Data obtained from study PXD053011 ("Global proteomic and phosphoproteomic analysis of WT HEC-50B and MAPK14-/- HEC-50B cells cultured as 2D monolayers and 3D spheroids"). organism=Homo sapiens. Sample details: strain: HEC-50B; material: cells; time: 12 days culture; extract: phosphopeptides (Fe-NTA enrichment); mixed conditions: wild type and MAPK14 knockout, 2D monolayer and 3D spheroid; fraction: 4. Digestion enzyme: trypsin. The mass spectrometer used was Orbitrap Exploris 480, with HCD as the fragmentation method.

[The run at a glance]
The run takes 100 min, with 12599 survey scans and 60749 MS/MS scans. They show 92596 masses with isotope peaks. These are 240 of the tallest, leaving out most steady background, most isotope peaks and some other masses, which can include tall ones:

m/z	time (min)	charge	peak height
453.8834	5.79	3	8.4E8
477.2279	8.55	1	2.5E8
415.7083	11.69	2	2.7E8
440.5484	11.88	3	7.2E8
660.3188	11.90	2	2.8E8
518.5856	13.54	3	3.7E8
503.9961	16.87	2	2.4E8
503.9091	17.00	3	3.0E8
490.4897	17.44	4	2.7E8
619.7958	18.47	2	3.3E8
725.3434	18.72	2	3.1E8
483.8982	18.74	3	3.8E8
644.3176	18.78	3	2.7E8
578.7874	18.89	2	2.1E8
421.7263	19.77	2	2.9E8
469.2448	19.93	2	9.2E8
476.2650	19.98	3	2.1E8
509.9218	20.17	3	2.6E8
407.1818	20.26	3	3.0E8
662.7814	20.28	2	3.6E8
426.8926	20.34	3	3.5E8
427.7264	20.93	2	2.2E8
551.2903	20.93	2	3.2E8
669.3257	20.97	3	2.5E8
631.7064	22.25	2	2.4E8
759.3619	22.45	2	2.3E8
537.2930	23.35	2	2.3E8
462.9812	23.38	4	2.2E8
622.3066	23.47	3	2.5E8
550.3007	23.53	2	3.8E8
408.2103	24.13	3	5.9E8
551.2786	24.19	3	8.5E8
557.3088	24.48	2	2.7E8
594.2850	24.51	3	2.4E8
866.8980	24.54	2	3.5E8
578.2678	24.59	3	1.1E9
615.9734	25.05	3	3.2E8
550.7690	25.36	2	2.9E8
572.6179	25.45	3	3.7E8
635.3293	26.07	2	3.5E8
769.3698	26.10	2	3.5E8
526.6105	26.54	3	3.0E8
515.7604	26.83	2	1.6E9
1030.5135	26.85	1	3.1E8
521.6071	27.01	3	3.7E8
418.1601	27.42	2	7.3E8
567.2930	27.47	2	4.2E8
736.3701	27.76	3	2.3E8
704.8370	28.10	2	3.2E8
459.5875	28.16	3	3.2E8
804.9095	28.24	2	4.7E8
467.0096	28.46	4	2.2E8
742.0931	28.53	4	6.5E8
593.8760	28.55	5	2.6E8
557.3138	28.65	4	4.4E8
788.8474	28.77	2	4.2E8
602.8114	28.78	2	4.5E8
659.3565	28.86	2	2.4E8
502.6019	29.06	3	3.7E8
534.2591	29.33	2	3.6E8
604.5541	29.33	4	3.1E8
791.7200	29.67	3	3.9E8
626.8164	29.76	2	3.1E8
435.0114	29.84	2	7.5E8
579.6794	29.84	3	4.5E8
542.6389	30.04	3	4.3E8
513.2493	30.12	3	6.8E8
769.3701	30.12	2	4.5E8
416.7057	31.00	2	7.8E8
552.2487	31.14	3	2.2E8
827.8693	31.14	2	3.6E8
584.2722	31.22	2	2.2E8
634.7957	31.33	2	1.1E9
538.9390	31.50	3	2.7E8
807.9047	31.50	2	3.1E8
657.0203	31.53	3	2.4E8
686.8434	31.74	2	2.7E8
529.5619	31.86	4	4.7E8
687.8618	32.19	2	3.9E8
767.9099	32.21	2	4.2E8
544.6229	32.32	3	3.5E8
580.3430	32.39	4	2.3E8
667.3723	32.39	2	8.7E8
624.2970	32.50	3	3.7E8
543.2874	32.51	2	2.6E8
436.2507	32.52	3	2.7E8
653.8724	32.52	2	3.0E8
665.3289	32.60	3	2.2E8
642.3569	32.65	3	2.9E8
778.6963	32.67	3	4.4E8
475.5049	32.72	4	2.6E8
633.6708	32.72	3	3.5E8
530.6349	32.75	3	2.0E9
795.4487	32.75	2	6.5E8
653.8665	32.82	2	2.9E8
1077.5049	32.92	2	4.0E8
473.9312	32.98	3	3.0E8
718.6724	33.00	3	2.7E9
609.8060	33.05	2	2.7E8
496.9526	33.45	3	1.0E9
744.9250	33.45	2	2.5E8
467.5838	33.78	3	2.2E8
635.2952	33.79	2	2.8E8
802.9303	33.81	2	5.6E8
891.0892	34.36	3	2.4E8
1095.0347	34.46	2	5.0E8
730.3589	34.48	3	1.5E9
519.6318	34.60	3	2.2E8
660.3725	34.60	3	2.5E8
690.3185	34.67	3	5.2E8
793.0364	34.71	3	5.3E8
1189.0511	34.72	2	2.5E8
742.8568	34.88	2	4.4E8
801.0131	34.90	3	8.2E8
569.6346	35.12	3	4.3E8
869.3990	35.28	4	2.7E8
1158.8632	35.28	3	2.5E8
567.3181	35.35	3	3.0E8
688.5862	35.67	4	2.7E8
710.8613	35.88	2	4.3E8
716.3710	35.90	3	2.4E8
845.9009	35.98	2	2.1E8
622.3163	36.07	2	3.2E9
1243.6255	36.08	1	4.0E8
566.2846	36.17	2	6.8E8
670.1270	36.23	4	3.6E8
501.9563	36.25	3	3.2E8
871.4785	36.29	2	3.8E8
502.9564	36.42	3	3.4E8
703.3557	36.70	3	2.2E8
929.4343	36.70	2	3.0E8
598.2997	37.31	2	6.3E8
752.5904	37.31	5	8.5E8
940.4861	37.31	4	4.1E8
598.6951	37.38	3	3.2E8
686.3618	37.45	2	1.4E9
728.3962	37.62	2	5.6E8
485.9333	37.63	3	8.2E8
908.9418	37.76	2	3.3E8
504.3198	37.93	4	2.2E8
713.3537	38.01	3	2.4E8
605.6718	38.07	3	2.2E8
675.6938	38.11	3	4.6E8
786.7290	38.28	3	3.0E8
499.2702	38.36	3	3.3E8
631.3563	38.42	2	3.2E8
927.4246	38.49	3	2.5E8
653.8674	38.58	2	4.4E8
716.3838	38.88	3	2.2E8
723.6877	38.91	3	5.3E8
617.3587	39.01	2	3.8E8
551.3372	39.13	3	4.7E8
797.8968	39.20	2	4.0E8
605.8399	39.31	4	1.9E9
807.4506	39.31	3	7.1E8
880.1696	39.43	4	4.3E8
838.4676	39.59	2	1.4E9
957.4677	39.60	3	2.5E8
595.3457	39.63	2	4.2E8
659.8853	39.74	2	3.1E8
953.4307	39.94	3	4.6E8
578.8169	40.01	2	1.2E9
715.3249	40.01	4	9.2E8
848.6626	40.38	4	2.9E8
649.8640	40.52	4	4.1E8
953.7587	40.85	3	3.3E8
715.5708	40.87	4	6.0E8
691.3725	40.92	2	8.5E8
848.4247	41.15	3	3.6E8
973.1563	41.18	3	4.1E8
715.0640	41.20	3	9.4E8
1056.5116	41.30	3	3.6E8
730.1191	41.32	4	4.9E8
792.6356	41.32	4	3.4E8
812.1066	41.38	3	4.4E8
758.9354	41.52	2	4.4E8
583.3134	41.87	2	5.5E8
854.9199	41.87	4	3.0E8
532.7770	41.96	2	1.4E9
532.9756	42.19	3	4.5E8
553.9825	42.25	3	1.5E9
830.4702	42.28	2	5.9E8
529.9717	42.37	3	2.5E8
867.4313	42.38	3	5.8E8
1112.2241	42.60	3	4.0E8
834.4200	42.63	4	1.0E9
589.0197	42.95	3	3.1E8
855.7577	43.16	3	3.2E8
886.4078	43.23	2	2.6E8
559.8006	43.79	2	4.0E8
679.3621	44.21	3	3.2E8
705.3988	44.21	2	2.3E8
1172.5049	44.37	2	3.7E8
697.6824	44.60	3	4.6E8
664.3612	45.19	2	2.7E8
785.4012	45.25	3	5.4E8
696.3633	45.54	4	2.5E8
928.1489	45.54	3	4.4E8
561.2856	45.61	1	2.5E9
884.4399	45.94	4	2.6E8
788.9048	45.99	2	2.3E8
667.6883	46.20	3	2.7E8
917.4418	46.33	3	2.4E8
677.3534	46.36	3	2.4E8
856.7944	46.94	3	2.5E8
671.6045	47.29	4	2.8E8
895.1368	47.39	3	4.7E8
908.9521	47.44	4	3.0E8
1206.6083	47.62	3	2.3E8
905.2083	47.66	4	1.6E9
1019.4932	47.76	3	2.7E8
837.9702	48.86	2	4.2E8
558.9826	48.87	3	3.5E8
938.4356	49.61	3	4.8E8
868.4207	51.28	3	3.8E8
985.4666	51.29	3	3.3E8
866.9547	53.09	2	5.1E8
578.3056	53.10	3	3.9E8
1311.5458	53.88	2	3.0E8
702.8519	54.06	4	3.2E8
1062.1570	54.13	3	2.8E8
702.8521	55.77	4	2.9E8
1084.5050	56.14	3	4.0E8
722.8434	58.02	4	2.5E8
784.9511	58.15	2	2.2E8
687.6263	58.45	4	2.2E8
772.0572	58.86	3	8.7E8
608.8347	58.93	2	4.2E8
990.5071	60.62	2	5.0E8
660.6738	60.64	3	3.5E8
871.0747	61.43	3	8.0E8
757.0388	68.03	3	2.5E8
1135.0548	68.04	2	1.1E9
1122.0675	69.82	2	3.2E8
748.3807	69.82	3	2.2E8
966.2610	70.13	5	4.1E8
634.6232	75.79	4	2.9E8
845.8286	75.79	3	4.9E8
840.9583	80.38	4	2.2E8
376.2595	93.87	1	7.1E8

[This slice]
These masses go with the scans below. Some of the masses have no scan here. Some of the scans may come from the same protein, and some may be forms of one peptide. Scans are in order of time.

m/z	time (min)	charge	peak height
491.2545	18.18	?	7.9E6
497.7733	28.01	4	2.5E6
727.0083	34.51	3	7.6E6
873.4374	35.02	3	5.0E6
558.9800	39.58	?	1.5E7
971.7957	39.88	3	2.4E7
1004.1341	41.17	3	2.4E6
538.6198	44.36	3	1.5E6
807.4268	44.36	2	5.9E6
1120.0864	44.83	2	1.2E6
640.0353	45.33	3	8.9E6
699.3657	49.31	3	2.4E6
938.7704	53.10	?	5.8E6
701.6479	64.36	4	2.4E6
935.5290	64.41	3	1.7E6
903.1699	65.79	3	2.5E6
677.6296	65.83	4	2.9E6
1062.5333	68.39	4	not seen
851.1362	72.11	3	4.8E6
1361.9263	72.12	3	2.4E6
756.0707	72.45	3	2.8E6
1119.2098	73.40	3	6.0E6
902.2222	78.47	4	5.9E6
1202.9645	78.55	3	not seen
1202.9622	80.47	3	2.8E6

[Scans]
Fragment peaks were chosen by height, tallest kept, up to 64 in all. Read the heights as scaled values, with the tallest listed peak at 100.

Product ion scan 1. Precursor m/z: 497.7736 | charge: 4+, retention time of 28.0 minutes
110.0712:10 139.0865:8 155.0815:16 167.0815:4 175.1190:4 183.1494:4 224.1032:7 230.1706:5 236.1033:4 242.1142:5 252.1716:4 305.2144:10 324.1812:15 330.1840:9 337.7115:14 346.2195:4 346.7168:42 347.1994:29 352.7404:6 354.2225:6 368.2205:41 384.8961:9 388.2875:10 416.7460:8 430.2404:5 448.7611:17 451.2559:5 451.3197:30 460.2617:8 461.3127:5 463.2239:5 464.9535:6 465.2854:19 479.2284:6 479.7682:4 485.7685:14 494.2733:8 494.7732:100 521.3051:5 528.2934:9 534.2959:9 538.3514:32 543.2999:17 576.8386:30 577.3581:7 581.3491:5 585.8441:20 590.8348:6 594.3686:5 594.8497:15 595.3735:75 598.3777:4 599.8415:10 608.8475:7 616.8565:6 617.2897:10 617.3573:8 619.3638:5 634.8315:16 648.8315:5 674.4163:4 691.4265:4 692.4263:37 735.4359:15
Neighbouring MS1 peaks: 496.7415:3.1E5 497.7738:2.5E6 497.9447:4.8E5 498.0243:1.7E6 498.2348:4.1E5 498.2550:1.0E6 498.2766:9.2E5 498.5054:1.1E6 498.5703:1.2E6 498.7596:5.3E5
Fragment annotation: 451.3197 is y1 +K[TMTpro] | 538.3514 is y2 +S | 595.3735 is y3 +G | 692.4263 is y4 +P | 346.7168 is y4 2+ | 461.3127 is b1 +[TMTpro]-R | 598.3777 is b2 +H | 735.4359 is b3 +H | 368.2205 is b3 2+ | 416.7460 is b4 2+ +P | 460.2617 is b5 2+ +S | 648.8315 is b8 2+ +S[Phospho]PL | 577.3581 is y3-H2O | 674.4163 is y4-H2O | 337.7115 is y4-H2O 2+ | 581.3491 is b2-NH3 | 451.2559 is b5-H2O 2+ | 494.7732 is b6-H3PO4 2+ | 543.2999 is b7-H3PO4 2+ | 599.8415 is b8-H3PO4 2+ | 155.0815 is PG internal | 224.1032 is PGS-H2O internal | 242.1142 is PGS internal | 110.0712 is Imm-H | 305.2144 is intact tag
Sequence: [TMTpro]-RHHPSS[Phospho]PLPGSK[TMTpro], 85%; [TMTpro]-RHHPS[Phospho]SPLPGSK[TMTpro], 10%

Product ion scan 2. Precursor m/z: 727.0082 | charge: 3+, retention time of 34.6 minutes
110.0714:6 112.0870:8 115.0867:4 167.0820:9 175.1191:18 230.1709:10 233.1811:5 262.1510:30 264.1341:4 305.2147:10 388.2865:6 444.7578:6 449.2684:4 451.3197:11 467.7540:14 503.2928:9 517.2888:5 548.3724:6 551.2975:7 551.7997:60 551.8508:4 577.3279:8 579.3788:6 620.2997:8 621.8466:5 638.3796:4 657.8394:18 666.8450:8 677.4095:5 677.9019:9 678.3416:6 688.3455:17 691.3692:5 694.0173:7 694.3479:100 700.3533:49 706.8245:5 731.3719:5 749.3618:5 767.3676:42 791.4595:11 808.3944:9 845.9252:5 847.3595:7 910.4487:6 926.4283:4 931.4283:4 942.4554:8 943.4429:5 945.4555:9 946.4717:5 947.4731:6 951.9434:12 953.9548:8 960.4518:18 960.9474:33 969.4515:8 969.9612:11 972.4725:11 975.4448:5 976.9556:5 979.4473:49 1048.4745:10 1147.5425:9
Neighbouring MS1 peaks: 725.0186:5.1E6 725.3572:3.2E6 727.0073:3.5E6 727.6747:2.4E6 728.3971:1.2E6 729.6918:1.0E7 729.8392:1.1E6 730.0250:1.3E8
Fragment annotation: 175.1191 is y1 +R | 262.1510 is y2 +S | 620.2997 is y5 +TQE | 767.3676 is y6 +F | 979.4473 is y8 +PD | 449.2684 is b2 +[TMTpro]-GS | 577.3279 is b3 +Q | 691.3692 is b4 +N | 467.7540 is b6 2+ +SR | 517.2888 is b7 2+ +V | 706.8245 is b10 2+ +S[Phospho]PD | 749.3618 is y6-H2O | 1048.4745 is y9-H3PO4 | 1147.5425 is y10-H3PO4 | 551.7997 is b8-H3PO4 2+ | 657.8394 is b10-H3PO4 2+ | 731.3719 is b11-H3PO4 2+ | 845.9252 is b13-H3PO4 2+ | 910.4487 is b14-H3PO4 2+ | 694.3479 is p-H3PO4 3+ | 112.0870 is Imm-R-NH3 | 305.2147 is intact tag
Sequence: [TMTpro]-GSQNSRVS[Phospho]PDFTQESR, 99%

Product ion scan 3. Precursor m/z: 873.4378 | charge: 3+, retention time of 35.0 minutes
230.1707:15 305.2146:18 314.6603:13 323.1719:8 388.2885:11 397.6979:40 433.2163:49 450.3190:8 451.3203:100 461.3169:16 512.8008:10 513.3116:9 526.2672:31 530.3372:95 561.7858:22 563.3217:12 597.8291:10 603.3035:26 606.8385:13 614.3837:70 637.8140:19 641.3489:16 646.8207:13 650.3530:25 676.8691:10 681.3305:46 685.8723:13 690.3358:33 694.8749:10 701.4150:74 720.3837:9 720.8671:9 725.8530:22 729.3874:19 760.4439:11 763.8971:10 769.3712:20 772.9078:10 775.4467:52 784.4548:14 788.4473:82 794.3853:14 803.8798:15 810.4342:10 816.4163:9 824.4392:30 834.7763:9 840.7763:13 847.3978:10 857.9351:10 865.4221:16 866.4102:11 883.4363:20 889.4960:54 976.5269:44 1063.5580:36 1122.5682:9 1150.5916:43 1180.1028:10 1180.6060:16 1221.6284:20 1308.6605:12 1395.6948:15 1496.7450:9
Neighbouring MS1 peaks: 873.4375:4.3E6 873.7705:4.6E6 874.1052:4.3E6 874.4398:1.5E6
Fragment annotation: 451.3203 is y1 +K[TMTpro] | 614.3837 is y2 +Y | 701.4150 is y3 +S | 788.4473 is y4 +S | 889.4960 is y5 +T | 976.5269 is y6 +S | 1063.5580 is y7 +S | 1150.5916 is y8 +S | 1221.6284 is y9 +A | 1308.6605 is y10 +S | 1395.6948 is y11 +S | 1496.7450 is y12 +T | 461.3169 is b1 +[TMTpro]-R | 314.6603 is b2 2+ +S[Phospho] | 883.4363 is b5 +PSA | 526.2672 is b7 2+ +PA | 1122.5682 is b8 +A | 561.7858 is b8 2+ | 530.3372 is b2-H3PO4 | 794.3853 is b4-H2O | 397.6979 is b4-H2O 2+ | 866.4102 is b5-NH3 | 433.2163 is b5-H2O 2+ | 512.8008 is b8-H3PO4 2+ | 563.3217 is b9-H3PO4 2+ | 603.3035 is b9-H2O 2+ | 606.8385 is b10-H3PO4 2+ | 646.8207 is b10-H2O 2+ | 650.3530 is b11-H3PO4 2+ | 690.3358 is b11-H2O 2+ | 685.8723 is b12-H3PO4 2+ | 725.8530 is b12-H2O 2+ | 729.3874 is b13-H3PO4 2+ | 769.3712 is b13-H2O 2+ | 772.9078 is b14-H3PO4 2+ | 816.4163 is b15-H3PO4 2+ | 840.7763 is p-H3PO4 3+ | 305.2146 is intact tag
Sequence: [TMTpro]-RS[Phospho]PSAPAATSSASSSTSSYK[TMTpro], 98%

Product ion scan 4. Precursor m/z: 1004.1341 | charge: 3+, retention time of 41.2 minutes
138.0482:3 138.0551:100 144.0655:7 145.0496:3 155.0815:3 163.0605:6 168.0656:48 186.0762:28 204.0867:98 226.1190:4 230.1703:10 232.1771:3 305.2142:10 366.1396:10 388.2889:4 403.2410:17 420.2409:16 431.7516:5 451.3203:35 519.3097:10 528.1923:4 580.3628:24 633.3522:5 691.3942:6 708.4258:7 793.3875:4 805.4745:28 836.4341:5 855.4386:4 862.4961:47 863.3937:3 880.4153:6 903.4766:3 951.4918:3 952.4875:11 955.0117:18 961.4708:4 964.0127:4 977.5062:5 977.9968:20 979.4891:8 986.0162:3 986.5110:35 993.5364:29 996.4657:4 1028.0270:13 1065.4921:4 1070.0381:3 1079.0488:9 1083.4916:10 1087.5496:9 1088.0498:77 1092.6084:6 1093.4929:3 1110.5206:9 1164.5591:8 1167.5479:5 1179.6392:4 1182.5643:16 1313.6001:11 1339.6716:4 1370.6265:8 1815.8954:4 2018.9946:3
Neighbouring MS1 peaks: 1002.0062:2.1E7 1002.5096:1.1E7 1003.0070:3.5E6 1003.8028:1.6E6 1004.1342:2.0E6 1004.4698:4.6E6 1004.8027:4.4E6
Fragment annotation: 451.3203 is y1 +K[TMTpro] | 580.3628 is y2 +E | 708.4258 is y3 +Q | 805.4745 is y4 +P | 403.2410 is y4 2+ | 862.4961 is y5 +G | 431.7516 is y5 2+ | 993.5364 is y6 +M | 1092.6084 is y7 +V | 1179.6392 is y8 +S | 1339.6716 is y9 +C[Carbamidomethyl] | 420.2409 is b1 +[TMTpro]-D | 519.3097 is b2 +V | 633.3522 is b3 +N | 793.3875 is b4 +C[Carbamidomethyl] | 880.4153 is b5 +S | 979.4891 is b6 +V | 1110.5206 is b7 +M | 1167.5479 is b8 +G | 691.3942 is y3-NH3 | 863.3937 is b5-NH3 | 961.4708 is b6-H2O | 1093.4929 is b7-NH3 | 951.4918 is a6 | 138.0551 is HexNAc fragment oxonium | 144.0655 is HexNAc fragment oxonium | 168.0656 is HexNAc-2H2O oxonium | 186.0762 is HexNAc-H2O oxonium | 204.0867 is HexNAc oxonium | 366.1396 is HexHexNAc oxonium | 528.1923 is Hex2HexNAc oxonium | 986.5110 is Y0 2+ | 1088.0498 is Y1 2+ | 155.0815 is GP internal | 226.1190 is PQ internal | 305.2142 is intact tag
Sequence: [TMTpro]-DVNC[Carbamidomethyl]SVMGPQEK[TMTpro] plus an N-glycan near 1038 Da; its composition is open, 90%

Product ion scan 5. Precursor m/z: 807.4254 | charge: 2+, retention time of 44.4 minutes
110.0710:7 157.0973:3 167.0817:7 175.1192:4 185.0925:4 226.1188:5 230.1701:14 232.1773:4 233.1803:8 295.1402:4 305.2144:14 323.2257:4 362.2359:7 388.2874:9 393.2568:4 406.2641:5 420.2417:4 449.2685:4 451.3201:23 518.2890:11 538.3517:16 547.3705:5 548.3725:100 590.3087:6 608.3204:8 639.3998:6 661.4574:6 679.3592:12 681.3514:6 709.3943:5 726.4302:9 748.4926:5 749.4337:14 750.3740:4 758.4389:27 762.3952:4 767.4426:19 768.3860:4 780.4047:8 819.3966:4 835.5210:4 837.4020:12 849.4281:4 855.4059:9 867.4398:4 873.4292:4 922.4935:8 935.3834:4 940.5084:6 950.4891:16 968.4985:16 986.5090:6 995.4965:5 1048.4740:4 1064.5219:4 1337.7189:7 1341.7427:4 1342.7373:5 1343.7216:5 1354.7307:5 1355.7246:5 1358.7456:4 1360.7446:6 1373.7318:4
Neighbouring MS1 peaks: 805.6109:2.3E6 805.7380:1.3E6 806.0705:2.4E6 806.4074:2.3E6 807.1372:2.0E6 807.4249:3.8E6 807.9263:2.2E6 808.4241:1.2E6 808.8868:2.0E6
Fragment annotation: 451.3201 is y1 +K[TMTpro] | 548.3725 is y2 +P | 661.4574 is y3 +I | 748.4926 is y4 +S | 835.5210 is y5 +S | 362.2359 is b1 +[TMTpro]-G | 449.2685 is b2 +S | 518.2890 is b3-H3PO4 | 681.3514 is b4-H3PO4 | 768.3860 is b5-H3PO4 | 935.3834 is b6-H2O | 968.4985 is b7-H3PO4 | 1048.4740 is b7-H2O | 758.4389 is p-H3PO4 2+ | 305.2144 is intact tag
Sequence: [TMTpro]-GSS[Phospho]YSSIPK[TMTpro], 95%

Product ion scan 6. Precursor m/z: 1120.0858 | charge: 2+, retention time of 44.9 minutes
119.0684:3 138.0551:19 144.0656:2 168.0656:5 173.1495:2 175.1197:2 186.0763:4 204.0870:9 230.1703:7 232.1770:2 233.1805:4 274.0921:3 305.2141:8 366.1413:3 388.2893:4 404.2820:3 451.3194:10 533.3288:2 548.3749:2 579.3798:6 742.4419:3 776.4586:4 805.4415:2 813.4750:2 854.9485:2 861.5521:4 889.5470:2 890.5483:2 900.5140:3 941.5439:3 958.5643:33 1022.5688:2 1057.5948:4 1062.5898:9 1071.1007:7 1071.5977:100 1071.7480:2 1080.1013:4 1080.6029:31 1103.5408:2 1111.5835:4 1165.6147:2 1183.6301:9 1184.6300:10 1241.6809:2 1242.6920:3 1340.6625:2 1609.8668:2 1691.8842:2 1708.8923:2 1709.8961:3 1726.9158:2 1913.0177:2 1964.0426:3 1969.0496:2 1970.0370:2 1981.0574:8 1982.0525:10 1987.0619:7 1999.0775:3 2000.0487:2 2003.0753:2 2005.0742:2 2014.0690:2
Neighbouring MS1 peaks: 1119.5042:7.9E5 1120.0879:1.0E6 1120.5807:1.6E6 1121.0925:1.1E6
Fragment annotation: 451.3194 is y1 +K[TMTpro] | 579.3798 is y2 +Q | 742.4419 is y3 +Y | 813.4750 is y4 +A | 900.5140 is y5 +S | 1183.6301 is y8 +PGE | 404.2820 is b1 +[TMTpro]-V | 533.3288 is b2 +E | 776.4586 is b4 +SR | 889.5470 is b5 +L | 1165.6147 is y8-H2O | 958.5643 is b6-H3PO4 | 1241.6809 is b9-H3PO4 | 861.5521 is a5 | 1071.1007 is p-H3PO4 2+ | 1111.5835 is p-NH3 2+ | 305.2141 is intact tag | 1184.6300 is y8 iso1 | 1242.6920 is b9-H3PO4 iso1
Sequence: [TMTpro]-VESRLS[Phospho]PGESAYQK[TMTpro], 99%

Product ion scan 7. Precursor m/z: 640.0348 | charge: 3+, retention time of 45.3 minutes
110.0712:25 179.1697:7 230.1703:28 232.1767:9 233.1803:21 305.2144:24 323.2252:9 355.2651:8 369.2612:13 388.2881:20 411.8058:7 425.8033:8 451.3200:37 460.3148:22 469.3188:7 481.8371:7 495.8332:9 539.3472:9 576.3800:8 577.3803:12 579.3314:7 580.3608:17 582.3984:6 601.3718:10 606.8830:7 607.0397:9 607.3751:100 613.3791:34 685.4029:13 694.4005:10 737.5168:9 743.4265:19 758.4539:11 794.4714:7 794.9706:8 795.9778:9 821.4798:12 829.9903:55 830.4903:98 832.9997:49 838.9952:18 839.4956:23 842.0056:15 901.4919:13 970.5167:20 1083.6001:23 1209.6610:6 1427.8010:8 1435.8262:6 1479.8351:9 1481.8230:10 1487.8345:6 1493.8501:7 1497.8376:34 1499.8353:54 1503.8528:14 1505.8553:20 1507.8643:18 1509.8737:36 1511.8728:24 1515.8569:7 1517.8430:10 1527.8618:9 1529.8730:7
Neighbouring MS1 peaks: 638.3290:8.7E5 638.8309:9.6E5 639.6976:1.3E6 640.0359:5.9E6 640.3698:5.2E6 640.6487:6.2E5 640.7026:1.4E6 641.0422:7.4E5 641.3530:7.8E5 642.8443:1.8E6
Fragment annotation: 451.3200 is y1 +K[TMTpro] | 580.3608 is y2 +E | 743.4265 is y3 +Y | 901.4919 is y5 +AS | 737.5168 is b1 +[TMTpro]-K[TMTpro] | 369.2612 is b1 2+ | 425.8033 is b2 2+ +L | 970.5167 is y6-H3PO4 | 1083.6001 is y7-H3PO4 | 460.3148 is b3-H3PO4 2+ | 495.8332 is b4-H3PO4 2+ | 539.3472 is b5-H3PO4 2+ | 579.3314 is b5-H2O 2+ | 685.4029 is b7-H3PO4 2+ | 607.3751 is p-H3PO4 3+ | 305.2144 is intact tag
Sequence: [TMTpro]-K[TMTpro]LS[Phospho]ASYEK[TMTpro], 98%

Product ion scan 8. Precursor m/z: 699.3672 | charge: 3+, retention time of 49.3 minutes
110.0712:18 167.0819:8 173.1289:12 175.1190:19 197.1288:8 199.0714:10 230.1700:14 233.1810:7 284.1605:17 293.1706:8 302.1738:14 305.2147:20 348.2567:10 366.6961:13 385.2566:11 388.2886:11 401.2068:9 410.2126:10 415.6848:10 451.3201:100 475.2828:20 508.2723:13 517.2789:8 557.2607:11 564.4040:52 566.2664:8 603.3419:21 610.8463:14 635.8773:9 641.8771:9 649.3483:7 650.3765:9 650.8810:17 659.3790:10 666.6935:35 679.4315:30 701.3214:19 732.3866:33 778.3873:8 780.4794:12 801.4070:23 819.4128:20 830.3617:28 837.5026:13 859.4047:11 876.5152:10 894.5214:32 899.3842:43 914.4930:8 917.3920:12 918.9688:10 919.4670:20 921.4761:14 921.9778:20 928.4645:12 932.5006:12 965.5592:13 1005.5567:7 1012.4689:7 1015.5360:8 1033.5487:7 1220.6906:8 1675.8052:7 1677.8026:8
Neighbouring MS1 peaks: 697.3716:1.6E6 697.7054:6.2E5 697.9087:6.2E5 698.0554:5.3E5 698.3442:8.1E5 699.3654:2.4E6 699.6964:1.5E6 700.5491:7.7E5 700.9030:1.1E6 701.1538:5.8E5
Fragment annotation: 451.3201 is y1 +K[TMTpro] | 564.4040 is y2 +L | 679.4315 is y3 +D | 780.4794 is y4 +T | 837.5026 is y5 +G | 894.5214 is y6 +G | 965.5592 is y7 +A | 701.3214 is b3 +[TMTpro]-S[Phospho]TQ | 830.3617 is b4 +E | 917.3920 is b5 +S | 876.5152 is y6-H2O | 475.2828 is b2-H3PO4 | 603.3419 is b3-H3PO4 | 732.3866 is b4-H3PO4 | 819.4128 is b5-H3PO4 | 899.3842 is b5-H2O | 932.5006 is b6-H3PO4 | 1012.4689 is b6-H2O | 1033.5487 is b7-H3PO4 | 284.1605 is SLT-H2O internal | 302.1738 is SLT internal | 305.2147 is intact tag
Sequence: [TMTpro]-S[Phospho]TQESLTAGGTDLK[TMTpro], 75%; [TMTpro]-ST[Phospho]QESLTAGGTDLK[TMTpro], 20%

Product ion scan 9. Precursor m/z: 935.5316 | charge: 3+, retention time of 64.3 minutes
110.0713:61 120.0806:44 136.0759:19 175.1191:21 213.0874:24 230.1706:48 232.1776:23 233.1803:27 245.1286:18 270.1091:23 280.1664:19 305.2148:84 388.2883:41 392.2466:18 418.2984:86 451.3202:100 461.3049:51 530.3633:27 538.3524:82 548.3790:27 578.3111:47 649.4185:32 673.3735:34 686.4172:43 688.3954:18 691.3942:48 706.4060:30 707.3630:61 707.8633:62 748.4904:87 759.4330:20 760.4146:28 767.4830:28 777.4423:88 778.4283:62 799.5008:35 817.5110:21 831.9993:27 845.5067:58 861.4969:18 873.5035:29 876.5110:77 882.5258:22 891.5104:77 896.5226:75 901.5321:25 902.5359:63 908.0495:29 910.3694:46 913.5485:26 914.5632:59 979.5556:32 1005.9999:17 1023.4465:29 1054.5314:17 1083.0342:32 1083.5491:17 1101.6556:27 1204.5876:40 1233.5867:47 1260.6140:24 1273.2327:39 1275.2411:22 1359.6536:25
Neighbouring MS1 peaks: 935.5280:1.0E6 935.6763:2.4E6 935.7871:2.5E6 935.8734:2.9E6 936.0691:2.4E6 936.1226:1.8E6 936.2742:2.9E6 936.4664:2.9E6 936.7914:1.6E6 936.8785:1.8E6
Fragment annotation: 451.3202 is y1 +K[TMTpro] | 538.3524 is y2 +S | 748.4904 is y4 +PI | 392.2466 is b1 +[TMTpro]-S | 578.3111 is b3 +GE | 691.3942 is b4 +I | 778.4283 is b5 +S | 891.5104 is b6 +L | 1101.6556 is b8 +PI | 767.4830 is b9 2+ +K[TMTpro] | 831.9993 is b10 2+ +E | 896.5226 is b11 2+ +E | 817.5110 is y5-H3PO4 | 914.5632 is y6-H3PO4 | 908.0495 is y11-H3PO4 2+ | 760.4146 is b5-H2O | 873.5035 is b6-H2O | 979.5556 is b13-H3PO4 2+ | 902.5359 is p-H3PO4 3+ | 901.5321 is PIK[TMTpro]EE internal | 305.2148 is intact tag
Sequence: [TMTpro]-SGEISLPIK[TMTpro]EEPS[Phospho]PISK[TMTpro] with an M+1 precursor, 99%

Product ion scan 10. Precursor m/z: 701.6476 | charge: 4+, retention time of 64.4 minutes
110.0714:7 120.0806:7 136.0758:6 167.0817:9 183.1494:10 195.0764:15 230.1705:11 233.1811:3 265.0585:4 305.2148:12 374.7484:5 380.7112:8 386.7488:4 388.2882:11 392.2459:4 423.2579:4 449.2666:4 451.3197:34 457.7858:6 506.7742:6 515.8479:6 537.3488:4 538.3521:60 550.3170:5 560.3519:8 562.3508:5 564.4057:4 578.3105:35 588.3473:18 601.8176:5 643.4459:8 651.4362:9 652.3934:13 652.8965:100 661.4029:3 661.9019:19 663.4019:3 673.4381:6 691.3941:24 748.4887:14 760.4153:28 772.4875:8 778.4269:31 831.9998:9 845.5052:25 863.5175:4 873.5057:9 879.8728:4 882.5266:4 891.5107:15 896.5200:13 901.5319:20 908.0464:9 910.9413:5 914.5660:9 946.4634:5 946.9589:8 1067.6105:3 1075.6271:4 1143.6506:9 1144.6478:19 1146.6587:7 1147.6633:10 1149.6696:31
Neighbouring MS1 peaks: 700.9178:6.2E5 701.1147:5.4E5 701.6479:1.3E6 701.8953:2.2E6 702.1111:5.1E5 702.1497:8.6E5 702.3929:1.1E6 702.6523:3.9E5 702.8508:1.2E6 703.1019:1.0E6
Fragment annotation: 451.3197 is y1 +K[TMTpro] | 538.3521 is y2 +S | 651.4362 is y3 +I | 748.4887 is y4 +P | 374.7484 is y4 2+ | 506.7742 is y6 2+ +PS[Phospho] | 392.2459 is b1 +[TMTpro]-S | 449.2666 is b2 +G | 578.3105 is b3 +E | 691.3941 is b4 +I | 778.4269 is b5 +S | 891.5107 is b6 +L | 831.9998 is b10 2+ | 896.5200 is b11 2+ +E | 914.5660 is y6-H3PO4 | 457.7858 is y6-H3PO4 2+ | 908.0464 is y11-H3PO4 2+ | 760.4153 is b5-H2O | 873.5057 is b6-H2O | 550.3170 is a3 | 663.4019 is a4 | 863.5175 is a6 | 265.0585 is PS[Phospho] internal | 562.3508 is K[TMTpro]E internal | 643.4459 is PIK[TMTpro] internal | 772.4875 is PIK[TMTpro]E internal | 901.5319 is PIK[TMTpro]EE internal | 305.2148 is intact tag
Sequence: [TMTpro]-SGEISLPIK[TMTpro]EEPS[Phospho]PISK[TMTpro], 99%

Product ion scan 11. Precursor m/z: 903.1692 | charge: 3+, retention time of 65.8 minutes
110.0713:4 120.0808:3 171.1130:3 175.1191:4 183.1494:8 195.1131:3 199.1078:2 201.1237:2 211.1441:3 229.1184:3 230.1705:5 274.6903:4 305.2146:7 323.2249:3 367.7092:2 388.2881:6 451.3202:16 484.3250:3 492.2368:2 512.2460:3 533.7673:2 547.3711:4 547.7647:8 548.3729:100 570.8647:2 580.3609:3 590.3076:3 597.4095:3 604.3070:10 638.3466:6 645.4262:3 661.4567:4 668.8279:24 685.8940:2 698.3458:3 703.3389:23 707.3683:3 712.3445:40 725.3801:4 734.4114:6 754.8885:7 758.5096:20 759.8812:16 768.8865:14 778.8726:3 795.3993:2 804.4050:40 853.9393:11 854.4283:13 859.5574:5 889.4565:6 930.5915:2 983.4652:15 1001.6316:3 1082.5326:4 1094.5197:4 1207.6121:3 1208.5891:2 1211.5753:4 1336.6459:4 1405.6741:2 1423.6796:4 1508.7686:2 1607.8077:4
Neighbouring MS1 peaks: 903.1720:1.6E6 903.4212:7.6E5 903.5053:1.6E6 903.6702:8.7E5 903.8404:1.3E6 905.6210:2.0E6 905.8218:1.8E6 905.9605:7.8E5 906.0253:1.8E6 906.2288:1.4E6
Fragment annotation: 451.3202 is y1 +K[TMTpro] | 548.3729 is y2 +P | 274.6903 is y2 2+ | 661.4567 is y3 +I | 758.5096 is y4 +P | 859.5574 is y5 +T | 930.5915 is y6 +A | 1001.6316 is y7 +A | 734.4114 is b4 | 367.7092 is b4 2+ | 512.2460 is b6 2+ +EC[Carbamidomethyl] | 1094.5197 is b7 +A | 547.7647 is b7 2+ | 1207.6121 is b8 +I | 604.3070 is b8 2+ | 1336.6459 is b9 +E | 668.8279 is b9 2+ | 1423.6796 is b10 +S | 712.3445 is b10 2+ | 768.8865 is b11 2+ +I | 1607.8077 is b12 +A | 804.4050 is b12 2+ | 853.9393 is b13 2+ +V | 889.4565 is b14 2+ +A | 1405.6741 is b10-H2O | 703.3389 is b10-H2O 2+ | 759.8812 is b11-H2O 2+ | 795.3993 is b12-H2O 2+ | 171.1130 is AV internal | 183.1494 is PI-CO internal | 199.1078 is TP internal | 201.1237 is SI internal | 211.1441 is PI internal | 305.2146 is intact tag
Sequence: [TMTpro]-RGTDEC[Carbamidomethyl]AIESIAVAATPIPK[TMTpro], 99%

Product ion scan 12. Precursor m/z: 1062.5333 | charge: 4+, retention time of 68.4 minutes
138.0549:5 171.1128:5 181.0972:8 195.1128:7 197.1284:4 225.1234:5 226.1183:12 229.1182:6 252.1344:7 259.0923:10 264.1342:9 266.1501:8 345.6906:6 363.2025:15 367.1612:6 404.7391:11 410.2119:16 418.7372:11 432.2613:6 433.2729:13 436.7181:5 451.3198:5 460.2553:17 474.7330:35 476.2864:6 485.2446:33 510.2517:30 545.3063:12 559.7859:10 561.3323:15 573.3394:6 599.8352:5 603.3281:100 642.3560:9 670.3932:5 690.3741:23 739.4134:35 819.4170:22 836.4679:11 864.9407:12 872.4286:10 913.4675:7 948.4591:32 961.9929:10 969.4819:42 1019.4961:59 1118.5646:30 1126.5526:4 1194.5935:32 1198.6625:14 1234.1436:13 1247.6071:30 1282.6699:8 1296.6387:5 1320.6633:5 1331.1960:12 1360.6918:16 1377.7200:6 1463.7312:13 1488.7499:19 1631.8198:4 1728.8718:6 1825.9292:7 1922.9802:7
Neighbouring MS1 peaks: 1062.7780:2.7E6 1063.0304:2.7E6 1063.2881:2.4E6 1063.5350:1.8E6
Fragment annotation: 603.3281 is y5 | 872.4286 is y8 +PGD | 436.7181 is y8 2+ | 969.4819 is y9 +P | 485.2446 is y9 2+ | 1194.5935 is y11 +PQ | 1463.7312 is y14 +PTA | 1631.8198 is y16 +PA | 1728.8718 is y17 +P | 864.9407 is y17 2+ | 1825.9292 is y18 +P | 913.4675 is y18 2+ | 1922.9802 is y19 +P | 961.9929 is y19 2+ | 433.2729 is b1 +[TMTpro]-Q | 561.3323 is b2 +Q | 690.3741 is b3 +E | 819.4170 is b4 +E | 948.4591 is b5 +E | 1019.4961 is b6 +A | 1118.5646 is b7 +V | 1247.6071 is b8 +E | 1360.6918 is b9 +L | 1488.7499 is b10 +Q | 1234.1436 is y25-H3PO4 2+ | 1282.6699 is y26-H3PO4 2+ | 1331.1960 is y27-H3PO4 2+ | 171.1128 is AV internal | 195.1128 is PP internal | 226.1183 is QP internal | 229.1182 is VE internal | 252.1344 is PPG internal | 259.0923 is EE internal | 266.1501 is PPA internal | 363.2025 is PPPA internal | 367.1612 is PPGD internal | 460.2553 is PPPPA internal | 476.2864 is PPAPL internal | 573.3394 is PPPAPL internal
Sequence: [TMTpro]-QQEEEAVELQPPPPAPLS[Phospho]PPPPAPTAPQPPGDPLMSR, 99%

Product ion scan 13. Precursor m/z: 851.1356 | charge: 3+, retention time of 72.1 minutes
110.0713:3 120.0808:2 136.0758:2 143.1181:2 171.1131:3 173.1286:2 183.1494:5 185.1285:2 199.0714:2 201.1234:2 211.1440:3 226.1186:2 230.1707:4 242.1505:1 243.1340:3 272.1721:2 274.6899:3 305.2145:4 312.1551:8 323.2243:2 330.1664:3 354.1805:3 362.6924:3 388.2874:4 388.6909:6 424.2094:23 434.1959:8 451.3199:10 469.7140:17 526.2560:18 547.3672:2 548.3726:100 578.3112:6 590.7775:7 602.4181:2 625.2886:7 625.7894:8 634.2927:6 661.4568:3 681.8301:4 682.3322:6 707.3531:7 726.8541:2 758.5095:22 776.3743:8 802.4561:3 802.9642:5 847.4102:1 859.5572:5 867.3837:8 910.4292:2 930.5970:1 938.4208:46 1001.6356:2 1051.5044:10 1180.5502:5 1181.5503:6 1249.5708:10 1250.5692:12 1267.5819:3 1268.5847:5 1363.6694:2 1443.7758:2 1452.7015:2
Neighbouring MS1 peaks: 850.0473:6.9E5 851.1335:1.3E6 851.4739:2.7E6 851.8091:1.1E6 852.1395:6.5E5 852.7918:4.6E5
Against scan 11, this peptide measures about 156.10 Da lighter. Shared peaks include scan 11's y1, y2, y2 2+, y3, y4, y5, y6 and y7. Moved by the same mass: scan 11's b4 to 578.3112 (b3 here), b7 to 938.4208 (b6 here), b8 to 1051.5044 (b7 here), b9 to 1180.5502 (b8 here), b10 to 1267.5819 (b9 here).
Fragment annotation: 451.3199 is y1 +K[TMTpro] | 548.3726 is y2 +P | 274.6899 is y2 2+ | 661.4568 is y3 +I | 758.5095 is y4 +P | 859.5572 is y5 +T | 930.5970 is y6 +A | 1001.6356 is y7 +A | 578.3112 is b3 +[TMTpro]-GTD | 707.3531 is b4 +E | 867.3837 is b5 +C[Carbamidomethyl] | 938.4208 is b6 +A | 1051.5044 is b7 +I | 1180.5502 is b8 +E | 1267.5819 is b9 +S | 1249.5708 is b9-H2O | 910.4292 is a6 | 143.1181 is AV-CO internal | 171.1131 is AV internal | 173.1286 is SI-CO internal | 183.1494 is PI-CO internal | 185.1285 is AI internal | 201.1234 is SI internal | 211.1440 is PI internal | 242.1505 is AVA internal | 243.1340 is IE internal | 312.1551 is IES-H2O internal | 330.1664 is IES internal | 305.2145 is intact tag | 1181.5503 is b8 iso1 | 1250.5692 is b9-H2O iso1 | 1268.5847 is b9 iso1
Sequence: [TMTpro]-GTDEC[Carbamidomethyl]AIESIAVAATPIPK[TMTpro], 99%

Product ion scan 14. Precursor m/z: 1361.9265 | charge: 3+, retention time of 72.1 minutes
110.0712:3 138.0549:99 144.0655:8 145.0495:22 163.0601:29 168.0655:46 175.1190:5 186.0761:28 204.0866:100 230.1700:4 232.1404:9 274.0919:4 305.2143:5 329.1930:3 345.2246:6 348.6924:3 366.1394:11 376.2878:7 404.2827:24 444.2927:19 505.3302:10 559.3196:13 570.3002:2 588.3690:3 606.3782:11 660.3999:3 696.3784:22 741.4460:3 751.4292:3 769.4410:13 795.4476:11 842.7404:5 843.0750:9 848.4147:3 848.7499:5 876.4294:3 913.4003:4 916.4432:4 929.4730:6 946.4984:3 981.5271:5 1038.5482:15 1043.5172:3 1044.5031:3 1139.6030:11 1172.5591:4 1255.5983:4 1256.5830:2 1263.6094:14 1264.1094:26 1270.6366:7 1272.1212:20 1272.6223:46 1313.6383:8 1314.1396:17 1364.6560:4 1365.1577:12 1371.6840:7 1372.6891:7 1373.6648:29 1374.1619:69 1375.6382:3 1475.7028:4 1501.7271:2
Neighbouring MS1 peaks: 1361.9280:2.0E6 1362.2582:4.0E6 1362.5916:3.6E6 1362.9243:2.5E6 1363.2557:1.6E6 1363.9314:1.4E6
Fragment annotation: 175.1190 is y1 +R | 232.1404 is y2 +G | 345.2246 is y3 +L | 444.2927 is y4 +V | 559.3196 is y5 +D | 696.3784 is y6 +H | 348.6924 is y6 2+ | 795.4476 is y7 +V | 981.5271 is y8 +W | 1038.5482 is y9 +G | 1139.6030 is y10 +T | 570.3002 is y10 2+ | 1270.6366 is y11 +M | 1371.6840 is y12 +T | 404.2827 is b1 +[TMTpro]-V | 505.3302 is b2 +T | 606.3782 is b3 +T | 769.4410 is b4 +Y | 929.4730 is b5 +C[Carbamidomethyl] | 1043.5172 is b6 +N | 1172.5591 is b7 +E | 588.3690 is b3-H2O | 751.4292 is b4-H2O | 1255.5983 is b8-H2O | 1256.5830 is b8-NH3 | 376.2878 is a1 | 741.4460 is a4 | 138.0549 is HexNAc fragment oxonium | 144.0655 is HexNAc fragment oxonium | 168.0655 is HexNAc-2H2O oxonium | 186.0761 is HexNAc-H2O oxonium | 204.0866 is HexNAc oxonium | 366.1394 is HexHexNAc oxonium | 848.4147 is Y0 3+ | 1272.1212 is Y0 2+ | 1373.6648 is Y1 2+ | 110.0712 is Imm-H | 305.2143 is intact tag | 848.7499 is Y0 3+ iso1 | 1272.6223 is Y0 2+ iso1 | 1372.6891 is y12 iso1 | 1374.1619 is Y1 2+ iso1
Sequence: [TMTpro]-VTTYC[Carbamidomethyl]N[Glycan:HexNAc2Hex7]ETMTGWVHDVLGR, 90%

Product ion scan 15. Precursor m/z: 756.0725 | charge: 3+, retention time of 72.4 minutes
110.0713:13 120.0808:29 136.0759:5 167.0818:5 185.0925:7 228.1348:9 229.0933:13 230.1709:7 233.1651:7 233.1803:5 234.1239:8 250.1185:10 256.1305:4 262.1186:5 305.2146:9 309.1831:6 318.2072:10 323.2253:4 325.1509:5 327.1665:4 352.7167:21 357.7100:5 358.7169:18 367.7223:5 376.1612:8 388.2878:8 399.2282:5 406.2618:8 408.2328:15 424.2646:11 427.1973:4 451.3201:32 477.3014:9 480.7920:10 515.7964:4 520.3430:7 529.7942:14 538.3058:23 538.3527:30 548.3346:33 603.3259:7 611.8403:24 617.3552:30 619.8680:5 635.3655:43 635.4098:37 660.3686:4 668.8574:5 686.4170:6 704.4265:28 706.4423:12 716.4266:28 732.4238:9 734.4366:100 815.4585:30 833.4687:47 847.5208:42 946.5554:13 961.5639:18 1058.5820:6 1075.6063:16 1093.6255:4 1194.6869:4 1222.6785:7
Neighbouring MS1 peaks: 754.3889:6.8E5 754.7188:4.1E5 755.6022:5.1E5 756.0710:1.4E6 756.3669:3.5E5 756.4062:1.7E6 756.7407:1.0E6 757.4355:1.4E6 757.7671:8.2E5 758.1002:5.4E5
Fragment annotation: 451.3201 is y1 +K[TMTpro] | 538.3527 is y2 +S | 635.4098 is y3 +P | 318.2072 is y3 2+ | 406.2618 is b1 +[TMTpro]-T | 477.3014 is b2 +A | 548.3346 is b3 +A | 635.3655 is b4 +S | 734.4366 is b5 +V | 847.5208 is b6 +L | 961.5639 is b7 +N | 1075.6063 is b8 +N | 1222.6785 is b9 +F | 704.4265 is y4-H3PO4 | 352.7167 is y4-H3PO4 2+ | 833.4687 is y5-H3PO4 | 946.5554 is y6-H3PO4 | 1093.6255 is y7-H3PO4 | 617.3552 is b4-H2O | 716.4266 is b5-H2O | 1058.5820 is b8-NH3 | 520.3430 is a3 | 706.4423 is a5 | 1194.6869 is a9 | 167.0818 is PS-H2O internal | 185.0925 is PS internal | 228.1348 is LN internal | 229.0933 is NN internal | 234.1239 is NF-CO internal | 262.1186 is NF internal | 376.1612 is NNF internal | 120.0808 is Imm-F | 305.2146 is intact tag
Sequence: [TMTpro]-TAASVLNNFIES[Phospho]PSK[TMTpro], 99%

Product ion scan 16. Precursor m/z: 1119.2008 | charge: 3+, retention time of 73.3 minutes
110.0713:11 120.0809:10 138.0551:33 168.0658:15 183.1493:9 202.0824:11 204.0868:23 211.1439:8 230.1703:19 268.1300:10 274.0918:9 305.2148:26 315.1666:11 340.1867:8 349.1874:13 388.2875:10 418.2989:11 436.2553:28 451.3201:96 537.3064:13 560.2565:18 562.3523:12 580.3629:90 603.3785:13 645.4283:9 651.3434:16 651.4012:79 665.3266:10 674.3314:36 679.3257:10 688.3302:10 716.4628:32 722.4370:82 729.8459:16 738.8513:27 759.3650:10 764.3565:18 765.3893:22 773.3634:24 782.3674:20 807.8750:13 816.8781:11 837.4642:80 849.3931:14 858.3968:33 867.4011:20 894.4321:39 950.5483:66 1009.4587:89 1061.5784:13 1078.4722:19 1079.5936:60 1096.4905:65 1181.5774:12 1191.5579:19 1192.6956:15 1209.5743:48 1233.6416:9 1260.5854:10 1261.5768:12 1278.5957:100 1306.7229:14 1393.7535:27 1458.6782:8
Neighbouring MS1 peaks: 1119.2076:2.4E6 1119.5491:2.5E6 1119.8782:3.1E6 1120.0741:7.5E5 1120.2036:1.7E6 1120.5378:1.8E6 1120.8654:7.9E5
Fragment annotation: 451.3201 is y1 +K[TMTpro] | 580.3629 is y2 +E | 651.4012 is y3 +A | 722.4370 is y4 +A | 837.4642 is y5 +D | 950.5483 is y6 +L | 1079.5936 is y7 +E | 1306.7229 is y9 +NL | 1393.7535 is y10 +S | 436.2553 is b1 +[TMTpro]-M | 537.3064 is b2 +T | 651.3434 is b3 +N | 765.3893 is b4 +N | 894.4321 is b5 +E | 1009.4587 is b6 +D | 1096.4905 is b7 +S | 1209.5743 is b8 +L | 562.3523 is y2-H2O | 1061.5784 is y7-H2O | 1078.4722 is b7-H2O | 1191.5579 is b8-H2O | 1278.5957 is b9-H3PO4 | 1181.5774 is a8 | 202.0824 is SN internal | 315.1666 is LSN internal | 305.2148 is intact tag
Sequence: [TMTpro]-MTNNEDSLS[Phospho]PTSSTLSNLELDAAEK[TMTpro], 80%; [TMTpro]-MTNNEDSLSPT[Phospho]SSTLSNLELDAAEK[TMTpro], 5%

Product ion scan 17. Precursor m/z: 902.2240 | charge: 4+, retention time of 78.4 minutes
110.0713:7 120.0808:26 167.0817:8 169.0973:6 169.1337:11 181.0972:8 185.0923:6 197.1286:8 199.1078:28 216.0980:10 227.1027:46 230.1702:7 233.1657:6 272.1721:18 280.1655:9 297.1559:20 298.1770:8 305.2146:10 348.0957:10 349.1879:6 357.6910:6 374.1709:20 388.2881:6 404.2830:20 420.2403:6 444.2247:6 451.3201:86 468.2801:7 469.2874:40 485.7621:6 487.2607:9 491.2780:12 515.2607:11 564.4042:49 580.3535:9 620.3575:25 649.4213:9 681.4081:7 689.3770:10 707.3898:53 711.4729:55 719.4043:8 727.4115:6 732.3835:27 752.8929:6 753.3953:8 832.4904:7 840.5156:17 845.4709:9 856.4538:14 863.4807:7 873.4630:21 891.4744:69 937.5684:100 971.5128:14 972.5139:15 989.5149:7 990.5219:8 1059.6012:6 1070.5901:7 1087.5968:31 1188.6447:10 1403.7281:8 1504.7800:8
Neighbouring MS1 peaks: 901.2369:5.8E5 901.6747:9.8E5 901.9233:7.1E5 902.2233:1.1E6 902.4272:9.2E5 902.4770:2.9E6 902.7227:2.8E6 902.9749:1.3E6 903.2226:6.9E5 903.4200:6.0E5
Fragment annotation: 451.3201 is y1 +K[TMTpro] | 564.4042 is y2 +L | 711.4729 is y3 +F | 840.5156 is y4 +E | 937.5684 is y5 +P | 469.2874 is y5 2+ | 404.2830 is b1 +[TMTpro]-V | 620.3575 is b3 +SE | 707.3898 is b4 +S | 891.4744 is b6 +PS | 1087.5968 is b8 +PV | 1188.6447 is b9 +T | 1403.7281 is b11 +TN | 1504.7800 is b12 +T | 689.3770 is b4-H2O | 873.4630 is b6-H2O | 863.4807 is a6 | 1059.6012 is a8 | 167.0817 is SP-H2O internal | 169.0973 is PA internal | 169.1337 is PV-CO internal | 181.0972 is TP-H2O internal | 185.0923 is SP internal | 197.1286 is PV internal | 199.1078 is TP internal | 216.0980 is TN internal | 227.1027 is PE internal | 280.1655 is PVT-H2O internal | 297.1559 is PAQ internal | 298.1770 is PVT internal | 374.1709 is PEF internal | 444.2247 is PAQF internal | 515.2607 is PAQFA internal | 120.0808 is Imm-F | 305.2146 is intact tag
Sequence: [TMTpro]-VSESPSPVTTNTPAQFASVS[Phospho]PTVPEFLK[TMTpro], 65%; [TMTpro]-VSESPSPVTTNTPAQFAS[Phospho]VSPTVPEFLK[TMTpro], 15%

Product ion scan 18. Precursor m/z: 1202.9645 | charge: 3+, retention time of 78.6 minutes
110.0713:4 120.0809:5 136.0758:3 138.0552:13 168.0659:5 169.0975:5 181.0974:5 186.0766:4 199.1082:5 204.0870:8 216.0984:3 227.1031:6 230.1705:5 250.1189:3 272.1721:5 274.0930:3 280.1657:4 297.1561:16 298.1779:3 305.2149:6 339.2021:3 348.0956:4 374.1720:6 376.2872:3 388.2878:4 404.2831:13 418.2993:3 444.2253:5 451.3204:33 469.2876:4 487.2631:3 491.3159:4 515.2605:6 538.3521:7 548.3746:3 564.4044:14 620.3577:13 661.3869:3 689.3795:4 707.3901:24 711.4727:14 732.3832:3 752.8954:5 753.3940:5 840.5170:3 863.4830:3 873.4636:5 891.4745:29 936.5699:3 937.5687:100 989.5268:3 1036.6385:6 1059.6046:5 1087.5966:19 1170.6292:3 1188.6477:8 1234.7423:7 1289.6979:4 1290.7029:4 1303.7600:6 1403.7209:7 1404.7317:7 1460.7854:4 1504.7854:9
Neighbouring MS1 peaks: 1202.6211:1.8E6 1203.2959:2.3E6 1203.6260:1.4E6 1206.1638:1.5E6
Fragment annotation: 451.3204 is y1 +K[TMTpro] | 564.4044 is y2 +L | 711.4727 is y3 +F | 840.5170 is y4 +E | 937.5687 is y5 +P | 469.2876 is y5 2+ | 1036.6385 is y6 +V | 1234.7423 is y8 +PT | 404.2831 is b1 +[TMTpro]-V | 491.3159 is b2 +S | 620.3577 is b3 +E | 707.3901 is b4 +S | 891.4745 is b6 +PS | 1087.5966 is b8 +PV | 1188.6477 is b9 +T | 1289.6979 is b10 +T | 1504.7854 is b12 +NT | 1303.7600 is y9-H3PO4 | 689.3795 is b4-H2O | 873.4636 is b6-H2O | 1170.6292 is b9-H2O | 376.2872 is a1 | 863.4830 is a6 | 1059.6046 is a8 | 169.0975 is PA internal | 181.0974 is TP-H2O internal | 199.1082 is TP internal | 216.0984 is TN internal | 227.1031 is PE internal | 280.1657 is PVT-H2O internal | 297.1561 is PAQ internal | 298.1779 is PVT internal | 374.1720 is PEF internal | 444.2253 is PAQF internal | 515.2605 is PAQFA internal | 120.0809 is Imm-F | 305.2149 is intact tag | 1290.7029 is b10 iso1
Sequence: [TMTpro]-VSESPSPVTTNTPAQFASVS[Phospho]PTVPEFLK[TMTpro] with an M+1 precursor, 90%; [TMTpro]-VSESPSPVTTNTPAQFAS[Phospho]VSPTVPEFLK[TMTpro] with an M+1 precursor, 5%

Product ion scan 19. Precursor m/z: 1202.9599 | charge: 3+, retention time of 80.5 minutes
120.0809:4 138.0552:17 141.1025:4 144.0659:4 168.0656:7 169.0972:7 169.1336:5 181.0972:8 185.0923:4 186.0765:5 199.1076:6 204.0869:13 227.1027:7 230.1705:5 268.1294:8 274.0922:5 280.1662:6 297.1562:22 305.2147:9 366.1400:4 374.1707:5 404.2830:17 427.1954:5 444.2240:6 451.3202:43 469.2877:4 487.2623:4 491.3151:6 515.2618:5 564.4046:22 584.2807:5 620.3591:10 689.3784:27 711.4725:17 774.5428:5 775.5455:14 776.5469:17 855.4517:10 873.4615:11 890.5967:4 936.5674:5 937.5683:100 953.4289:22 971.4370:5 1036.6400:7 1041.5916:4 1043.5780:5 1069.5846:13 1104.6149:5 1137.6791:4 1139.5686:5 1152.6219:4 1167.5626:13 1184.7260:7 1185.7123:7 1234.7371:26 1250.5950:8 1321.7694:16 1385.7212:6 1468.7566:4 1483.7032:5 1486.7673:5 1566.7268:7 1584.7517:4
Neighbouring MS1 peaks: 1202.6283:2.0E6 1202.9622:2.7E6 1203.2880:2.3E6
Fragment annotation: 451.3202 is y1 +K[TMTpro] | 564.4046 is y2 +L | 711.4725 is y3 +F | 937.5683 is y5 +PE | 469.2877 is y5 2+ | 1036.6400 is y6 +V | 1137.6791 is y7 +T | 1234.7371 is y8 +P | 1321.7694 is y9 +S | 404.2830 is b1 +[TMTpro]-V | 491.3151 is b2 +S | 620.3591 is b3 +E | 971.4370 is b6 +S[Phospho]PS | 1167.5626 is b8 +PV | 1483.7032 is b11 +TTN | 1584.7517 is b12 +T | 689.3784 is b4-H3PO4 | 873.4615 is b6-H3PO4 | 953.4289 is b6-H2O | 1069.5846 is b8-H3PO4 | 1250.5950 is b9-H2O | 1385.7212 is b11-H3PO4 | 1486.7673 is b12-H3PO4 | 1566.7268 is b12-H2O | 1139.5686 is a8 | 141.1025 is PA-CO internal | 169.0972 is PA internal | 181.0972 is TP-H2O internal | 185.0923 is PS internal | 199.1076 is TP internal | 227.1027 is PE internal | 297.1562 is PAQ internal | 374.1707 is PEF internal | 444.2240 is PAQF internal | 515.2618 is PAQFA internal | 120.0809 is Imm-F | 305.2147 is intact tag
Sequence: [TMTpro]-VSES[Phospho]PSPVTTNTPAQFASVSPTVPEFLK[TMTpro] with an M+1 precursor, 95%

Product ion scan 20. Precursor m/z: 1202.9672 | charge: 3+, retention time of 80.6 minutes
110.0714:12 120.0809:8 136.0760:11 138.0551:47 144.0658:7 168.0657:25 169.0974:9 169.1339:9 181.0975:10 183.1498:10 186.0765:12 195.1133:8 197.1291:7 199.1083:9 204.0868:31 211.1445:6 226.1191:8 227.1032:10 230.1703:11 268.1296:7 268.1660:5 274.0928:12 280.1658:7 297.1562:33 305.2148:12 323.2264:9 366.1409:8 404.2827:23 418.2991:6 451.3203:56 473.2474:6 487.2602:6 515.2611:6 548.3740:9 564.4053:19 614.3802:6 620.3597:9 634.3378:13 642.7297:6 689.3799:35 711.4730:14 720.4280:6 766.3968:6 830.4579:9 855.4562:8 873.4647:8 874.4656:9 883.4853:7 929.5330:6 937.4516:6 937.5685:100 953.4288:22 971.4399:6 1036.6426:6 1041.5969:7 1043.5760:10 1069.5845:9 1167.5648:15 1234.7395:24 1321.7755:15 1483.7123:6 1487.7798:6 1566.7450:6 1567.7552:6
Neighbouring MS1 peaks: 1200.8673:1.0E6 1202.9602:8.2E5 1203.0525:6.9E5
Fragment annotation: 451.3203 is y1 +K[TMTpro] | 564.4053 is y2 +L | 711.4730 is y3 +F | 937.5685 is y5 +PE | 1036.6426 is y6 +V | 1234.7395 is y8 +PT | 1321.7755 is y9 +S | 404.2827 is b1 +[TMTpro]-V | 620.3597 is b3 +SE | 971.4399 is b6 +S[Phospho]PS | 1167.5648 is b8 +PV | 1483.7123 is b11 +TTN | 689.3799 is b4-H3PO4 | 873.4647 is b6-H3PO4 | 953.4288 is b6-H2O | 1069.5845 is b8-H3PO4 | 1566.7450 is b12-H2O | 169.0974 is PA internal | 169.1339 is PV-CO internal | 181.0975 is TP-H2O internal | 197.1291 is PV internal | 199.1083 is TP internal | 227.1032 is PE internal | 297.1562 is PAQ internal | 515.2611 is PAQFA internal | 120.0809 is Imm-F | 305.2148 is intact tag | 874.4656 is b6-H3PO4 iso1 | 1567.7552 is b12-H2O iso1
Sequence: [TMTpro]-VSES[Phospho]PSPVTTNTPAQFASVSPTVPEFLK[TMTpro] with an M+1 precursor, 85%

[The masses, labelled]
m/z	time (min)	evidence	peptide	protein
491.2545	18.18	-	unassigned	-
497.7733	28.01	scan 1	[TMTpro]-RHHPSS[Phospho]PLPGSK[TMTpro] (site uncertain)	KANSL3
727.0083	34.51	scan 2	[TMTpro]-GSQNSRVS[Phospho]PDFTQESR	TET2
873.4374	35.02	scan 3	[TMTpro]-RS[Phospho]PSAPAATSSASSSTSSYK[TMTpro]	LRRC41
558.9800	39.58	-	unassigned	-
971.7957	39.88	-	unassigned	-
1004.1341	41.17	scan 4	[TMTpro]-DVNC[Carbamidomethyl]SVMGPQEK[TMTpro] carrying about 1038 Da of N-glycan of unsettled composition	CTSC
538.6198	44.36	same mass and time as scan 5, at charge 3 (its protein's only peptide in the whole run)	[TMTpro]-GSS[Phospho]YSSIPK[TMTpro]	FLNC (rests on one peptide)
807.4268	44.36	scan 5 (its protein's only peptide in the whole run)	[TMTpro]-GSS[Phospho]YSSIPK[TMTpro]	FLNC (rests on one peptide)
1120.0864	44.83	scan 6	[TMTpro]-VESRLS[Phospho]PGESAYQK[TMTpro]	PPP1R18
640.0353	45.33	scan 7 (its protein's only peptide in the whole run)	[TMTpro]-K[TMTpro]LS[Phospho]ASYEK[TMTpro]	BTRC (rests on one peptide)
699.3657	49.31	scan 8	[TMTpro]-S[Phospho]TQESLTAGGTDLK[TMTpro] (site uncertain)	LRRC41
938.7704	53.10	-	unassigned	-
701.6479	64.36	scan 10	[TMTpro]-SGEISLPIK[TMTpro]EEPS[Phospho]PISK[TMTpro]	MRTFB
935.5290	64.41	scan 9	[TMTpro]-SGEISLPIK[TMTpro]EEPS[Phospho]PISK[TMTpro] with an M+1 precursor	MRTFB
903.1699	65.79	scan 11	[TMTpro]-RGTDEC[Carbamidomethyl]AIESIAVAATPIPK[TMTpro]	CTSC
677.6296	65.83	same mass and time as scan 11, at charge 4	[TMTpro]-RGTDEC[Carbamidomethyl]AIESIAVAATPIPK[TMTpro]	CTSC
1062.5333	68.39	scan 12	[TMTpro]-QQEEEAVELQPPPPAPLS[Phospho]PPPPAPTAPQPPGDPLMSR	PPP1R18
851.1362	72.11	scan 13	[TMTpro]-GTDEC[Carbamidomethyl]AIESIAVAATPIPK[TMTpro]	CTSC
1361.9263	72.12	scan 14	[TMTpro]-VTTYC[Carbamidomethyl]N[Glycan:HexNAc2Hex7]ETMTGWVHDVLGR	CTSC
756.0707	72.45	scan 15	[TMTpro]-TAASVLNNFIES[Phospho]PSK[TMTpro]	TET2
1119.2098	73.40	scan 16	[TMTpro]-MTNNEDSLS[Phospho]PTSSTLSNLELDAAEK[TMTpro] (site uncertain)	MRTFB
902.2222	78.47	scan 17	[TMTpro]-VSESPSPVTTNTPAQFASVS[Phospho]PTVPEFLK[TMTpro] (site uncertain)	MRTFB
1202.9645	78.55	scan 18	[TMTpro]-VSESPSPVTTNTPAQFASVS[Phospho]PTVPEFLK[TMTpro] with an M+1 precursor (site uncertain)	MRTFB
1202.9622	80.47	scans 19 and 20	[TMTpro]-VSES[Phospho]PSPVTTNTPAQFASVSPTVPEFLK[TMTpro] with an M+1 precursor	MRTFB

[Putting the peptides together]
- Scans 2 and 15: 2 peptides of Methylcytosine dioxygenase TET2 (TET2, Q6N021). These scans cover residues 68-83 and 1096-1110 of its 2002 residues.
- Scans 3 and 8: 2 peptides of Leucine-rich repeat-containing protein 41 (LRRC41, Q15345). These scans cover residues 326-339 and 356-375 of its 812 residues.
- Scans 4, 11, 13 and 14: 4 peptides of Dipeptidyl peptidase 1 (CTSC, P53634). These scans cover residues 51-62, 114-132 and 443-462 of its 463 residues.
- Scans 6 and 12: 2 peptides of Phostensin (PPP1R18, Q6NYC8). These scans cover residues 219-232 and 415-451 of its 613 residues.
- Scans 9, 10, 16, 17, 18, 19 and 20: 3 peptides of Myocardin-related transcription factor B (MRTFB, Q9ULH7). These scans cover residues 206-233, 535-559 and 909-925 of its 1088 residues.